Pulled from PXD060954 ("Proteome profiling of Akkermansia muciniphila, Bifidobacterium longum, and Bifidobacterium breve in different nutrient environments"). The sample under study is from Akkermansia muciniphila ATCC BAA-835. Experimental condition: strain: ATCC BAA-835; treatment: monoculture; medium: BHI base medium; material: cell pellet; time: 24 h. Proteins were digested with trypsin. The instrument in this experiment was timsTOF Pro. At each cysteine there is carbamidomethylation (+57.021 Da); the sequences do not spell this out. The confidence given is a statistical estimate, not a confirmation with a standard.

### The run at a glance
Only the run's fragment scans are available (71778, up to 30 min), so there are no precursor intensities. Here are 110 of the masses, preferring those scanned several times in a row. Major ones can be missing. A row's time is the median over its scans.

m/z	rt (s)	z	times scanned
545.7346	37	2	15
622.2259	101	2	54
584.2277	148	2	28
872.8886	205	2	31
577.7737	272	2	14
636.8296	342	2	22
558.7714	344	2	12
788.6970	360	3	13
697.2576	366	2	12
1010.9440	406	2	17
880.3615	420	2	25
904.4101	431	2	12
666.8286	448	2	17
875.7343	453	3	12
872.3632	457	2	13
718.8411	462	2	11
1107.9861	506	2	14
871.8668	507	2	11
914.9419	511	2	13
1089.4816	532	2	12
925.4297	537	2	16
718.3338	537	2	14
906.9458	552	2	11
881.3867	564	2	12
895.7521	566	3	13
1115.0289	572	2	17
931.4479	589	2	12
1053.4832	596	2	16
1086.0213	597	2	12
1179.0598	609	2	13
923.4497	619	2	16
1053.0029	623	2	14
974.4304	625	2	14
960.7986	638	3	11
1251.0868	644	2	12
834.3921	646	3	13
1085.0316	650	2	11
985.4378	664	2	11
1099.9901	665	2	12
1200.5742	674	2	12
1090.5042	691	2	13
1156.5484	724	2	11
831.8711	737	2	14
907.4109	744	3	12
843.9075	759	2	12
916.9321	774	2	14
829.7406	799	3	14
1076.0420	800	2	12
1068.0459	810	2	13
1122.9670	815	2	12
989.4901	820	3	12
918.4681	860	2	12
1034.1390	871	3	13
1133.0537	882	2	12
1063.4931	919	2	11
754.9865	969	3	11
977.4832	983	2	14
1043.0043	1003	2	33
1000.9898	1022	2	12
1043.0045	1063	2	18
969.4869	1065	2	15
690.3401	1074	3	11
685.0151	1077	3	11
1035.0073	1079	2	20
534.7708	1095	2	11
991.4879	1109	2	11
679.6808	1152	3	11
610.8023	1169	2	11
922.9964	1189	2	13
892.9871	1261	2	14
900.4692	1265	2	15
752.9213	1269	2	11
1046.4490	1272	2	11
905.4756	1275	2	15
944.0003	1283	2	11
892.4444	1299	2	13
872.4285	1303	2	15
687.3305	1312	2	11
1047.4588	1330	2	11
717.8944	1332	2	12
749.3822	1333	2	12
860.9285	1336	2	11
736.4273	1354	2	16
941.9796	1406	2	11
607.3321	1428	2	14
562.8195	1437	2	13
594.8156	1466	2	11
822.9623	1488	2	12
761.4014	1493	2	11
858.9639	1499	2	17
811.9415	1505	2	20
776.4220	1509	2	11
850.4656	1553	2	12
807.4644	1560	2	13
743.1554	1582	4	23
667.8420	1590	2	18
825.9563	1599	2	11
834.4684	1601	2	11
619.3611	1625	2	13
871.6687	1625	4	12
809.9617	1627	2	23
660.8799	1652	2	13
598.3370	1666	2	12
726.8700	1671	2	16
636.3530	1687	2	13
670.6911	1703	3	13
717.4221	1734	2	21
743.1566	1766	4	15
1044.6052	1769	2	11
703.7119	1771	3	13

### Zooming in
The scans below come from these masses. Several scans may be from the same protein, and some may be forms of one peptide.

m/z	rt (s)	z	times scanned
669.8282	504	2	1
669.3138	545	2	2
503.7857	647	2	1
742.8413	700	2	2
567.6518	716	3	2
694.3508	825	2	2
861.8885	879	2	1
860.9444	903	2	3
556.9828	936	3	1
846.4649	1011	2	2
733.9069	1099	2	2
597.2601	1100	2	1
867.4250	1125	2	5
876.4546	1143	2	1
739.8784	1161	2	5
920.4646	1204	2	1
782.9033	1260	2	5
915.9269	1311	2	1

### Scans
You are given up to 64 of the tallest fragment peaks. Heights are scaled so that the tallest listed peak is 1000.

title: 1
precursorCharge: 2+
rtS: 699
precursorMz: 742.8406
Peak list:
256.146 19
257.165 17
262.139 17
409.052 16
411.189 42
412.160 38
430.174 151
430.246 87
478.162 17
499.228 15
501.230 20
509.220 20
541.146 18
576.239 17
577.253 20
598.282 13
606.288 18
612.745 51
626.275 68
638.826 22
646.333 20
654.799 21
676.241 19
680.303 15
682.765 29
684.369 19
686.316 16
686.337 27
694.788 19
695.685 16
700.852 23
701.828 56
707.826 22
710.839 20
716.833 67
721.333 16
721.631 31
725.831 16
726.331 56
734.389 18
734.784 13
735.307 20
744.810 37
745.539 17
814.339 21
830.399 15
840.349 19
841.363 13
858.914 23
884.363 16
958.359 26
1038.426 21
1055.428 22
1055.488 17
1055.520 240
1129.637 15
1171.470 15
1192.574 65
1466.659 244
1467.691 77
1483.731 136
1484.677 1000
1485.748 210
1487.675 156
Call: EYHPPTDSQPWK [probable]
Ions assigned:
ion	m/z
b3-18	412.160
b3	430.174
y3	430.246
b4-18	509.220
b7	840.349
b9-17	1038.426
b9	1055.428
y9	1055.520
y10	1192.574
p	1484.677

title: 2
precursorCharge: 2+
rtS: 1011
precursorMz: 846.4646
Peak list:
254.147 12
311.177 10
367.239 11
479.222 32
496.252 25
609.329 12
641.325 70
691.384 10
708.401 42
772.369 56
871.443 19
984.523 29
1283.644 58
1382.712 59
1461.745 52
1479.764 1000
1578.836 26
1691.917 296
Call: LVPVGGNALVMTHEVR [confident]
Ions assigned:
ion	m/z
int. PVG	254.147
int. PVGGNA	496.252
y5	641.325
b8	708.401
y6	772.369
y7	871.443
y8	984.523
y12	1283.644
y13	1382.712
y14-18	1461.745
y14	1479.764
y15	1578.836
p	1691.917

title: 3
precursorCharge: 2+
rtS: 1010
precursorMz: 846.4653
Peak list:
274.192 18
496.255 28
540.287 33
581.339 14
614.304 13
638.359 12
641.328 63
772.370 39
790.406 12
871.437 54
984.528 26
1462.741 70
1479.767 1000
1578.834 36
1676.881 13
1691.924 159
Same precursor as scan 2 and at about the same time. Recurring here: that scan's y5, y6, y7, y8, y14 and y15.
Call: LVPVGGNALVMTHEVR [confident]
Ions assigned:
ion	m/z
y2	274.192
y4	540.287
y5	641.328
y6	772.370
y7	871.437
y8	984.528
y14-17	1462.741
y14	1479.767
y15	1578.834
p	1691.924

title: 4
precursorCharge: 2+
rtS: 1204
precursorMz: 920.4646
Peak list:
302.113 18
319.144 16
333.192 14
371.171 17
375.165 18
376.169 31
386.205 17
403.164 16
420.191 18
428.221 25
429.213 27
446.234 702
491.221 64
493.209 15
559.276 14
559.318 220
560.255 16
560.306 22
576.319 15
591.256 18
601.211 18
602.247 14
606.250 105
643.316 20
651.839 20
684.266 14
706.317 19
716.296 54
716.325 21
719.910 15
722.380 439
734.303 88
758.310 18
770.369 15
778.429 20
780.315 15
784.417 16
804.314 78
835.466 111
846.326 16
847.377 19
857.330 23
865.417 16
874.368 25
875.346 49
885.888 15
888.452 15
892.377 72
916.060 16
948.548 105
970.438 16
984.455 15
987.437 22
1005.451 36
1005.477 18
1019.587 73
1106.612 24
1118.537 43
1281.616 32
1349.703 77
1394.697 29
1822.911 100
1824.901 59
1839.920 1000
Call: TGNFADQSALIYLPSSR [confident]
Ions assigned:
ion	m/z
b4-17	403.164
b4	420.191
y4-18	428.221
y4-17	429.213
y4	446.234
b5	491.221
y5	559.318
b6	606.250
a7	706.317
b7-18	716.296
y6	722.380
b7	734.303
y14^2	784.417
b8-17	804.314
y7	835.466
b9-18	874.368
b9-17	875.346
b9	892.377
y8	948.548
b10-18	987.437
b10	1005.451
y9	1019.587
y10	1106.612
b11	1118.537
b12	1281.616
y12	1349.703
b13	1394.697
p	1839.920

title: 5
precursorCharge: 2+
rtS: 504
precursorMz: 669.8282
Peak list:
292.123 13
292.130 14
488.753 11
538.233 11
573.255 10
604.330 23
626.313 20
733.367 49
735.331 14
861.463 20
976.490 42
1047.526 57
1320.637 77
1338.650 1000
Call: SGFADKEEAGTVK [confident]
Ions assigned:
ion	m/z
b3	292.130
y9^2	488.753
b11-18^2	538.233
y6	604.330
y12^2	626.313
y7	733.367
b7	735.331
y8	861.463
y9	976.490
y10	1047.526
p	1338.650

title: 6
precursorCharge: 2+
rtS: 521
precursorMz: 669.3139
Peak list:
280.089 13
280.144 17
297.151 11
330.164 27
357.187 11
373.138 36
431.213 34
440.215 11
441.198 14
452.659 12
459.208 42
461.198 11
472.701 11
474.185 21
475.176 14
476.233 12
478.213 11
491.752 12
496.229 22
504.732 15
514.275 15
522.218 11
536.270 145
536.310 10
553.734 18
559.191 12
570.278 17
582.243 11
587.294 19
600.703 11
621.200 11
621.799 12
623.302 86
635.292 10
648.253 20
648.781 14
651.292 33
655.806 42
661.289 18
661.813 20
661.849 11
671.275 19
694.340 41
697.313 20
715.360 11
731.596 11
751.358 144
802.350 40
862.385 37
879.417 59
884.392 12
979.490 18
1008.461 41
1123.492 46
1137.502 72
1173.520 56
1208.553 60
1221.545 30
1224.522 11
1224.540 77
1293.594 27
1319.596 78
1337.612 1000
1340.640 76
Call: LTDEQGASPYEK [confident]
Ions assigned:
ion	m/z
b3	330.164
int. DEQ	373.138
y8-18^2	431.213
y8^2	440.215
b4-18	441.198
b4	459.208
int. TDEQ	474.185
y9^2	504.732
y4	536.270
y10-17^2	553.734
y5	623.302
y6	694.340
b7-18	697.313
y7	751.358
b8	802.350
y8-17	862.385
y8	879.417
y9	1008.461
y10	1123.492
y11	1224.540
p	1337.612

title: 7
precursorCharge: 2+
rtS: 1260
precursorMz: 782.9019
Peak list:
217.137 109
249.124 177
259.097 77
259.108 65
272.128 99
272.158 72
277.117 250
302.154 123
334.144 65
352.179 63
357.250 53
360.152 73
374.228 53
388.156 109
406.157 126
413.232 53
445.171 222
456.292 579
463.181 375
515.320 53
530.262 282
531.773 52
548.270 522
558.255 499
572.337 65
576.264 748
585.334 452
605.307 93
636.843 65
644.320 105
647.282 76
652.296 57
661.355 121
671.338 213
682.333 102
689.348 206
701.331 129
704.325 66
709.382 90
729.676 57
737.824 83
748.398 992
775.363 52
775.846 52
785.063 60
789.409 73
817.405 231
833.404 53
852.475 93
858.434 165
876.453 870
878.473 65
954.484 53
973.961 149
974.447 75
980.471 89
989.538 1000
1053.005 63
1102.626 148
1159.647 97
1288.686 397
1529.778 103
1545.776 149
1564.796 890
Call: EFEGILQYEPIAR [confident]
Ions assigned:
ion	m/z
a2	249.124
b2-18	259.108
b2	277.117
b3	406.157
b4-18	445.171
y4	456.292
b4	463.181
a5	548.270
b5-18	558.255
b5	576.264
y5	585.334
a6	661.355
b6-18	671.338
b6	689.348
y12-18^2	709.382
y6	748.398
a7	789.409
b7	817.405
y7	876.453
b8	980.471
y8	989.538
y9	1102.626
y10	1159.647
y11	1288.686
p	1564.796

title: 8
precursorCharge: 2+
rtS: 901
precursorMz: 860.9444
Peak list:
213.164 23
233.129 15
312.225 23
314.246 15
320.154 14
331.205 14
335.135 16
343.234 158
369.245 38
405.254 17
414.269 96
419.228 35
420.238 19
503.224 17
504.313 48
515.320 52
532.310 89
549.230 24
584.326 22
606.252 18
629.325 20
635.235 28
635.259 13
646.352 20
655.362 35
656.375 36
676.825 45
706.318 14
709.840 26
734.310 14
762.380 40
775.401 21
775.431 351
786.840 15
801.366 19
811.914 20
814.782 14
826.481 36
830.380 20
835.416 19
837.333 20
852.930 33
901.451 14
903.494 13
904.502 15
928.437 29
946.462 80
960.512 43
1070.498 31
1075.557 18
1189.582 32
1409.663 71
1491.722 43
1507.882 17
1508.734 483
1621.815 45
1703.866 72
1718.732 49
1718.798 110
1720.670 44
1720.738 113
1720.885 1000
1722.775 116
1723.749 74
Call: VIVGYNDGQPYTAPVK [confident]
Ions assigned:
ion	m/z
b3	312.225
int. GYN	335.135
y3	343.234
b4	369.245
y4	414.269
a5	504.313
y5	515.320
b5	532.310
b6-17	629.325
b6	646.352
y12^2	676.825
y7	775.431
b8-17	801.366
y8	903.494
y8 M+1	904.502
b9-18	928.437
b9	946.462
y9	960.512
y11	1189.582
y13	1409.663
y14-17	1491.722
y14	1508.734
y15	1621.815
p	1720.885

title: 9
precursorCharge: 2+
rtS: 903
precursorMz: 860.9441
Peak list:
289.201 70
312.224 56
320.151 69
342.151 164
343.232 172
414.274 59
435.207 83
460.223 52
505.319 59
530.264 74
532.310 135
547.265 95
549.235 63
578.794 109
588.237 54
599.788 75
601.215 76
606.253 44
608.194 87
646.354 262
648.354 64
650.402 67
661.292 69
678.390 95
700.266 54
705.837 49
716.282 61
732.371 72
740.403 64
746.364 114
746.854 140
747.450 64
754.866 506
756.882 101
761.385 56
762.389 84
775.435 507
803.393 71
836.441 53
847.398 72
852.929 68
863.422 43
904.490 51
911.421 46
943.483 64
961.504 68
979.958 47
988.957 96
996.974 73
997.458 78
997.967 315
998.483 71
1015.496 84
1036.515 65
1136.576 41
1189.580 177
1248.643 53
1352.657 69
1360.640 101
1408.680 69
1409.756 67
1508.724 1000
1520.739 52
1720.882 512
Same precursor as scan 8 and at about the same time. Shared peaks include scan 8's b3, b5, b6, y3, y4, y7, y11 and y14.
Call: VIVGYNDGQPYTAPVK [confident]
Ions assigned:
ion	m/z
b3	312.224
y3	343.232
y4	414.274
b5	532.310
b6	646.354
y6	678.390
y14-17^2	746.364
y14^2	754.866
b7	761.385
y7	775.435
y9-17	943.483
y11	1189.580
y12	1352.657
b13-18	1360.640
y14	1508.724
p	1720.882

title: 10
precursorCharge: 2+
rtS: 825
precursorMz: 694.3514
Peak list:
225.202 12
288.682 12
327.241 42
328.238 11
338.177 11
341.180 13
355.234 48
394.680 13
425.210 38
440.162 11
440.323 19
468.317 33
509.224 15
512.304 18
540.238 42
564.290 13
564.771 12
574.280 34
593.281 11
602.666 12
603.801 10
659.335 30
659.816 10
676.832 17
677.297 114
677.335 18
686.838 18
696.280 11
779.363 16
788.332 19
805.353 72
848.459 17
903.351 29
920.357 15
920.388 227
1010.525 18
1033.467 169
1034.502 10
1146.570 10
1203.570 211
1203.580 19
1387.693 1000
Call: ALGLIDQHDSYR [confident]
Ions assigned:
ion	m/z
a4	327.241
y2	338.177
b4	355.234
y3	425.210
a5	440.323
b5	468.317
y4	540.238
y9-18^2	564.771
y10-18^2	593.281
y5	677.297
y6-17	788.332
y6	805.353
b8	848.459
y7-17	903.351
y7	920.388
y8	1033.467
y9	1146.570
y10	1203.580
p	1387.693

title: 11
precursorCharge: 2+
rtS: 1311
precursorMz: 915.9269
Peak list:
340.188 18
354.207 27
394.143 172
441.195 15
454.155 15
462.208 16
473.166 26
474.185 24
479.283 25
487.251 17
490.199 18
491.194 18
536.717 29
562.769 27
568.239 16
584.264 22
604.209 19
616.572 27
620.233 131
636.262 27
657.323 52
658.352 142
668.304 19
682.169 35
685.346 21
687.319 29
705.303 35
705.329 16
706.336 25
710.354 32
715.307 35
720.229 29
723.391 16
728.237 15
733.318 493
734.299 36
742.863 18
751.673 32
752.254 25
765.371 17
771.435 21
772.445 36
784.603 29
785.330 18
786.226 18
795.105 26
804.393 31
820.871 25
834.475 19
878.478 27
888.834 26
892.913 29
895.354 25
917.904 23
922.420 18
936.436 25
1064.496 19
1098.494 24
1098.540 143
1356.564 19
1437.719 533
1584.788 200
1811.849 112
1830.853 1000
Call: MDFPELPDDLPEGTVR [probable]
Ions assigned:
ion	m/z
int. PEL	340.188
b3	394.143
int. LPDD	441.195
int. FPEL	487.251
b4	491.194
b5	620.233
y6	658.352
a6	705.329
y13-18^2	710.354
b6-18	715.307
b6	733.318
y7	771.435
y10	1098.540
y13	1437.719
y14	1584.788
p	1830.853

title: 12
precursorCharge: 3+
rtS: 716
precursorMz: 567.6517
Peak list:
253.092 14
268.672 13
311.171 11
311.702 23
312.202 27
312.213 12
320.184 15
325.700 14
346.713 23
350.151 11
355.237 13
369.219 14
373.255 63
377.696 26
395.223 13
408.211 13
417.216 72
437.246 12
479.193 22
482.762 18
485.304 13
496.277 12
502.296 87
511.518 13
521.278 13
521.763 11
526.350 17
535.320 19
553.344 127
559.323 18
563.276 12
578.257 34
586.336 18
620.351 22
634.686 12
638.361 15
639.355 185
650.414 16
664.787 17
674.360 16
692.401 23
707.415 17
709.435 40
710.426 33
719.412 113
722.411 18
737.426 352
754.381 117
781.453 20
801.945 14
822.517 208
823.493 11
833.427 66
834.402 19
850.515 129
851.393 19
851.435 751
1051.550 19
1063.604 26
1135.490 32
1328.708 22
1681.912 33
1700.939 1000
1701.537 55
Call: VVRPTPSIPDHEVVR [confident]
Ions assigned:
ion	m/z
int. DH	253.092
y5-18^2	311.171
y5^2	320.184
b6^2	325.700
b7^2	369.219
y3	373.255
y6^2	377.696
y7-18^2	417.216
y8^2	482.762
int. PTPSI	496.277
y4	502.296
b5	553.344
int. PDHEV	578.257
y5	639.355
a7	709.435
b7-18	719.412
b7	737.426
y6	754.381
a8	822.517
y7-18	833.427
y7-17	834.402
b8	850.515
y7	851.435
y9	1051.550
b12	1328.708
p	1700.939

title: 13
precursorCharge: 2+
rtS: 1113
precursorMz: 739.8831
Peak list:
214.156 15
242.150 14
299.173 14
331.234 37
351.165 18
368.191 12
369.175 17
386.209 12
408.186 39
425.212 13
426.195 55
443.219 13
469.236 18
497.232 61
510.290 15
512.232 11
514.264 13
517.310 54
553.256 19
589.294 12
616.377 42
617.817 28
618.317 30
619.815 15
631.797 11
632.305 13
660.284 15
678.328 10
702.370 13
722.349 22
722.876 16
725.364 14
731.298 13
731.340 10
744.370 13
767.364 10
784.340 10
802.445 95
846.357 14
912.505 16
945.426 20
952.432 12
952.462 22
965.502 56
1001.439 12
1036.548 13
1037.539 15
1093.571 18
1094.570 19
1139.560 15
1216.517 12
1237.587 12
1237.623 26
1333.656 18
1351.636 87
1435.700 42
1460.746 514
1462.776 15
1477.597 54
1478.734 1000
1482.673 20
Call: QIGSGAYGEVWLAK [confident]
Ions assigned:
ion	m/z
a2	214.156
b2	242.150
b3	299.173
y3	331.234
b4-18	368.191
b4-17	369.175
b4	386.209
b5-18	425.212
b5-17	426.195
b5	443.219
b6-17	497.232
b6	514.264
y4	517.310
y5	616.377
y7	802.445
b9-17	846.357
b10-17	945.426
y8	965.502
y9	1036.548
y10	1093.571
y10 M+1	1094.570
y12	1237.623

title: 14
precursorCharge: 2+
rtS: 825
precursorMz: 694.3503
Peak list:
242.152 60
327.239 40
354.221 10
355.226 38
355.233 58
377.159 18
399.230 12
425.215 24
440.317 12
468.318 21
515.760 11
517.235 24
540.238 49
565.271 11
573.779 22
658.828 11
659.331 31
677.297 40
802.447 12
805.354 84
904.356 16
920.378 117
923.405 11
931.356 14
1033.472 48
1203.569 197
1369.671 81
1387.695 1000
The same precursor as scan 10 and at about the same time. The peaks in common include scan 10's b5, y3, y4, y5, y6, y7, y8 and y10.
Call: ALGLIDQHDSYR [confident]
Ions assigned:
ion	m/z
b3	242.152
a4	327.239
b4	355.233
y3	425.215
b5	468.318
y8^2	517.235
y4	540.238
y9-17^2	565.271
y9^2	573.779
y11^2	658.828
y5	677.297
y6	805.354
y7	920.378
y8	1033.472
y10	1203.569
p	1387.695

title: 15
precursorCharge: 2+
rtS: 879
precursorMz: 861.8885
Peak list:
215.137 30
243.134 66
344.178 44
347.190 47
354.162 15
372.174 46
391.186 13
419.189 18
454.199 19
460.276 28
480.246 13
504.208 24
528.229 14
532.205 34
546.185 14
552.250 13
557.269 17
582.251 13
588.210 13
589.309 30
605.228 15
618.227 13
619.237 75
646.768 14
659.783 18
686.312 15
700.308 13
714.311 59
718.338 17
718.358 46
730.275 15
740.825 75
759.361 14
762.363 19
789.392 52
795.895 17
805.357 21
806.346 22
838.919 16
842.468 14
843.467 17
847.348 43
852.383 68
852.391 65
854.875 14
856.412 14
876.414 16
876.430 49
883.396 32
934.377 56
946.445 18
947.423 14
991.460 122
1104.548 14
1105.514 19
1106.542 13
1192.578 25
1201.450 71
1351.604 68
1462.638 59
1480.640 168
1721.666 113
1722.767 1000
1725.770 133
Call: IEECSIDSAEELAEK [confident]
Ions assigned:
ion	m/z
a2	215.137
b2	243.134
a3	344.178
y3	347.190
b3-18	354.162
b3	372.174
y4	460.276
a4	504.208
b4	532.205
y5	589.309
b5	619.237
b6-18	714.311
y6	718.358
y13^2	740.825
y7	789.392
y14^2	805.357
b7	847.348
y8	876.430
b8	934.377
y9	991.460
y10	1104.548
y12	1351.604
y13-18	1462.638
y13	1480.640
p	1722.767

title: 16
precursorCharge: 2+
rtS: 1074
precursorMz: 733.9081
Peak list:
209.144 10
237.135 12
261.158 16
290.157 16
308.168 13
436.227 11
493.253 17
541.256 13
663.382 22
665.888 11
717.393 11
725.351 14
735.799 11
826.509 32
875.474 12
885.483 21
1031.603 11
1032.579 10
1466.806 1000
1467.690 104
Call: HVAQGPLTAALFNK [probable]
Ions assigned:
ion	m/z
a2	209.144
b2	237.135
y2	261.158
b3-18	290.157
b3	308.168
b4	436.227
b5	493.253
y6	663.382
b9	875.474
y10	1031.603
p	1466.806

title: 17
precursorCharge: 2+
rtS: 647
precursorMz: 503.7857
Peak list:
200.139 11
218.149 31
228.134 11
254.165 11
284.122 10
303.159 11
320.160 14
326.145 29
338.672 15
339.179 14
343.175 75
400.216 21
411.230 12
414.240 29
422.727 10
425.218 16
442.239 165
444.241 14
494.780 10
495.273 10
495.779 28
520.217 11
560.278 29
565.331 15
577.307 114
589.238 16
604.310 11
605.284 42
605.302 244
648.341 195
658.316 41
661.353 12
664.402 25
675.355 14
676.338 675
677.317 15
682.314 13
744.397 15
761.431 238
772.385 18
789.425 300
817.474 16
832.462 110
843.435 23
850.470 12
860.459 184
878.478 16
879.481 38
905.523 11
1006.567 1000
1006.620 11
Call: RADVYALAK [confident]
Ions assigned:
ion	m/z
y2-18	200.139
y2	218.149
b5^2	303.159
b3-17	326.145
b6^2	338.672
b3	343.175
b4-17	425.218
b4	442.239
p-18^2	494.780
p-17^2	495.273
y5	565.331
a5	577.307
b5	605.302
a6	648.341
y6	664.402
b6	676.338
y7-18	761.431
b7-17	772.385
b7	789.425
y8-18	832.462
b8-17	843.435
y8	850.470
b8	860.459
p	1006.567

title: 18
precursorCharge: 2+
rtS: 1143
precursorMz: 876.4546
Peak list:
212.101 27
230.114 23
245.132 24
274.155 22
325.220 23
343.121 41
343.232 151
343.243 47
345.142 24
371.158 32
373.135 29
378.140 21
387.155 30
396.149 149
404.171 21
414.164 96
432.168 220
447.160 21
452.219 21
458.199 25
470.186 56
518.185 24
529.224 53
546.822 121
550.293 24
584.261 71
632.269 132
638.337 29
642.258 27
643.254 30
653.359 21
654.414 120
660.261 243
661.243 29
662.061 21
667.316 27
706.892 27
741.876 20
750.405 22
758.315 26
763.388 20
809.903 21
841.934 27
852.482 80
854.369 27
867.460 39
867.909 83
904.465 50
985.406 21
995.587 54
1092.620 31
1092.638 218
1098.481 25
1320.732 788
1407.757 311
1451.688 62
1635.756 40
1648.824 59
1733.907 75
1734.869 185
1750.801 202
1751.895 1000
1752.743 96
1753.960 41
Call: ASDASPMPGGNLPTLPVK [probable]
Ions assigned:
ion	m/z
int. PGG	212.101
y3-18	325.220
y3	343.232
b4	345.142
int. DASP	371.158
b5-18	414.164
b5	432.168
b6	529.224
y11^2	546.822
a7	632.269
b7-18	642.258
y6	654.414
b7	660.261
p-18^2	867.460
b11	985.406
y10	995.587
y11	1092.638
b12	1098.481
y13	1320.732
y14	1407.757
p	1751.895

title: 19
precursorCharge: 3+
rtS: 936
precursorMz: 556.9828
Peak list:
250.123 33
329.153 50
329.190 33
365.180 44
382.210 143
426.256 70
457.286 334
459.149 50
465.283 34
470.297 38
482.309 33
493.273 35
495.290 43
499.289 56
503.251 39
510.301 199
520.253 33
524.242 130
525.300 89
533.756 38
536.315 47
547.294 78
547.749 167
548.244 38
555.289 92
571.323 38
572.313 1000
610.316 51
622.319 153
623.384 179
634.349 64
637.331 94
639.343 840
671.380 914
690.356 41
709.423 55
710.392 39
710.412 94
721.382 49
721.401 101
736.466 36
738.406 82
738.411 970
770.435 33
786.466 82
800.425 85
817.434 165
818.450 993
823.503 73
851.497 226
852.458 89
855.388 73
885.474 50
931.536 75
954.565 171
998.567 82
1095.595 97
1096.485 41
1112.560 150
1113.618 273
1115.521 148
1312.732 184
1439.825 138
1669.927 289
Call: DIKPANVIFVN[Deamidated]GRPK [probable]
Ions assigned:
ion	m/z
int. N[Deamidated]GR	329.153
int. PANV	382.210
b8^2	426.256
y4	457.286
int. PANVI	495.290
b5	525.300
y5-17	555.289
y5	572.313
b6-17	622.319
b6	639.343
y6	671.380
a7	710.412
b7-17	721.382
b7	738.411
y7	818.450
a8	823.503
b8	851.497
y8	931.536
b9	998.567
y12	1312.732

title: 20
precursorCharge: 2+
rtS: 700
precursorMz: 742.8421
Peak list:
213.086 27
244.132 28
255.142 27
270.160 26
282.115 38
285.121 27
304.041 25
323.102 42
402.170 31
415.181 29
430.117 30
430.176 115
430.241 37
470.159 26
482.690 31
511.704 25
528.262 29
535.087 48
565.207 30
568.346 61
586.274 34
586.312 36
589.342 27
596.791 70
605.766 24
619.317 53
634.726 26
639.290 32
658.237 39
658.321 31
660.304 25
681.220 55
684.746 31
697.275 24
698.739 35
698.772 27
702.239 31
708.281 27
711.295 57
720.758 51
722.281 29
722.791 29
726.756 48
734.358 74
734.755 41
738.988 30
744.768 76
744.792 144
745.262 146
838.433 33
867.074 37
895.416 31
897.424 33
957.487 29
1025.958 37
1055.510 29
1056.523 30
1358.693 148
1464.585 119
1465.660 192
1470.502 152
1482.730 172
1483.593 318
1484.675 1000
Same precursor as scan 1 and at about the same time. Shared peaks include that scan's b3, y3 and y9.
Call: EYHPPTDSQPWK [probable]
Ions assigned:
ion	m/z
a3	402.170
b3	430.176
y3	430.241
y9^2	528.262
y10^2	596.791
y9	1055.510
p	1484.675

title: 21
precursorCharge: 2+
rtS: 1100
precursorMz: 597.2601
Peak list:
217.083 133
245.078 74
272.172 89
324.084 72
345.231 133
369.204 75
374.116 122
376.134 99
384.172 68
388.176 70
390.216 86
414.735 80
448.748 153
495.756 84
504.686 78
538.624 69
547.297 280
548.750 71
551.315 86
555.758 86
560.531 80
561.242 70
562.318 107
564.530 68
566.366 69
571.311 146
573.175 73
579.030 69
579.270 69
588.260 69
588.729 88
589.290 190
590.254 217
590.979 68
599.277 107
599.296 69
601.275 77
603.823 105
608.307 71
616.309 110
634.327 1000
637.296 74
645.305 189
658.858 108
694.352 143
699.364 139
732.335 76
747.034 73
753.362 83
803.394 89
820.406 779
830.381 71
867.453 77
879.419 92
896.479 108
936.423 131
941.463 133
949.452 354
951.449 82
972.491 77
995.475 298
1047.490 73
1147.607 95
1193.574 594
Call: DEEWSSWVR [probable]
Ions assigned:
ion	m/z
a2	217.083
b2	245.078
b3	374.116
y4	547.297
p-18^2	588.260
y5-18	616.309
y5	634.327
y6-17	803.394
y6	820.406
y7	949.452

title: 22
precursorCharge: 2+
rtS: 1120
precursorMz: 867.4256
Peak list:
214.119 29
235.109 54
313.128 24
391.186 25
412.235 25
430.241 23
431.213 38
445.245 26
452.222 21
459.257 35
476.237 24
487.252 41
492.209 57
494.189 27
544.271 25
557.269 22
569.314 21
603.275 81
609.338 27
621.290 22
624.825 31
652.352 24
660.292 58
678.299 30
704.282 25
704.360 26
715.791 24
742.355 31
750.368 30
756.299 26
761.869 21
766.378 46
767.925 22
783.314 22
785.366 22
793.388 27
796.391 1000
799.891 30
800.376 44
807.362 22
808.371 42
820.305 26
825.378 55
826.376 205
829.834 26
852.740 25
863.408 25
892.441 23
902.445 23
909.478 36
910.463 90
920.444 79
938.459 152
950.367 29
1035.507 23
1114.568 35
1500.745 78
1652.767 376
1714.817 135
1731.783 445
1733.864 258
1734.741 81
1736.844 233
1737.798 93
Call: SFVGTEGFIPPDGPGTR [probable]
Ions assigned:
ion	m/z
b2	235.109
y4-18	412.235
y4	430.241
b6-18	603.275
b6	621.290
b7-18	660.292
b7	678.299
y15^2	750.368
y8	796.391
b8-18	807.362
b8	825.378
y9-17	892.441
y9	909.478
a9	910.463
b9-18	920.444
b9	938.459
b10	1035.507
b11-18	1114.568

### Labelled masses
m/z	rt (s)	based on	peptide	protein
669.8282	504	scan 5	SGFADKEEAGTVK	Protein kinase domain-containing protein (A0AAP8NMR9)
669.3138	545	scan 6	LTDEQGASPYEK	Protein kinase domain-containing protein (A0AAP8NMR9)
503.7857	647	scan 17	RADVYALAK	Protein kinase domain-containing protein (A0AAP8NMR9)
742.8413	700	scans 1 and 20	EYHPPTDSQPWK	Protein kinase domain-containing protein (A0AAP8NMR9)
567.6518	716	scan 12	VVRPTPSIPDHEVVR	Protein kinase domain-containing protein (A0AAP8NMR9)
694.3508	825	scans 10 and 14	ALGLIDQHDSYR	Protein kinase domain-containing protein (A0AAP8NMR9)
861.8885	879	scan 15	IEECSIDSAEELAEK	Protein kinase domain-containing protein (A0AAP8NMR9)
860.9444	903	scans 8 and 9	VIVGYNDGQPYTAPVK	Protein kinase domain-containing protein (A0AAP8NMR9)
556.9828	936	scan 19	DIKPANVIFVN[Deamidated]GRPK	Protein kinase domain-containing protein (A0AAP8NMR9)
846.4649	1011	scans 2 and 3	LVPVGGNALVMTHEVR	Protein kinase domain-containing protein (A0AAP8NMR9)
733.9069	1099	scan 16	HVAQGPLTAALFNK	Protein kinase domain-containing protein (A0AAP8NMR9)
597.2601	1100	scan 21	DEEWSSWVR	Protein kinase domain-containing protein (A0AAP8NMR9)
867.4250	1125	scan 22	SFVGTEGFIPPDGPGTR	Protein kinase domain-containing protein (A0AAP8NMR9)
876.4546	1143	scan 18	ASDASPMPGGNLPTLPVK	Protein kinase domain-containing protein (A0AAP8NMR9)
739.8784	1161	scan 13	QIGSGAYGEVWLAK	Protein kinase domain-containing protein (A0AAP8NMR9)
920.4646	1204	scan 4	TGNFADQSALIYLPSSR	Protein kinase domain-containing protein (A0AAP8NMR9)
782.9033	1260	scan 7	EFEGILQYEPIAR	Protein kinase domain-containing protein (A0AAP8NMR9)
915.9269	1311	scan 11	MDFPELPDDLPEGTVR	Protein kinase domain-containing protein (A0AAP8NMR9)

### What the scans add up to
- Scans 1, 2, 3, 4, 5, 6, 7, 8, 9, 10, 11, 12, 13, 14, 15, 16, 17, 18, 19, 20, 21 and 22: 18 peptides of Protein kinase domain-containing protein (CXU09_00735, A0AAP8NMR9). These scans cover residues 2-19, 21-49, 75-87, 174-188, 202-227, 239-254, 272-286, 408-420, 433-444, 458-471, 639-654, 704-715, 719-739 and 762-794 of its 879 residues.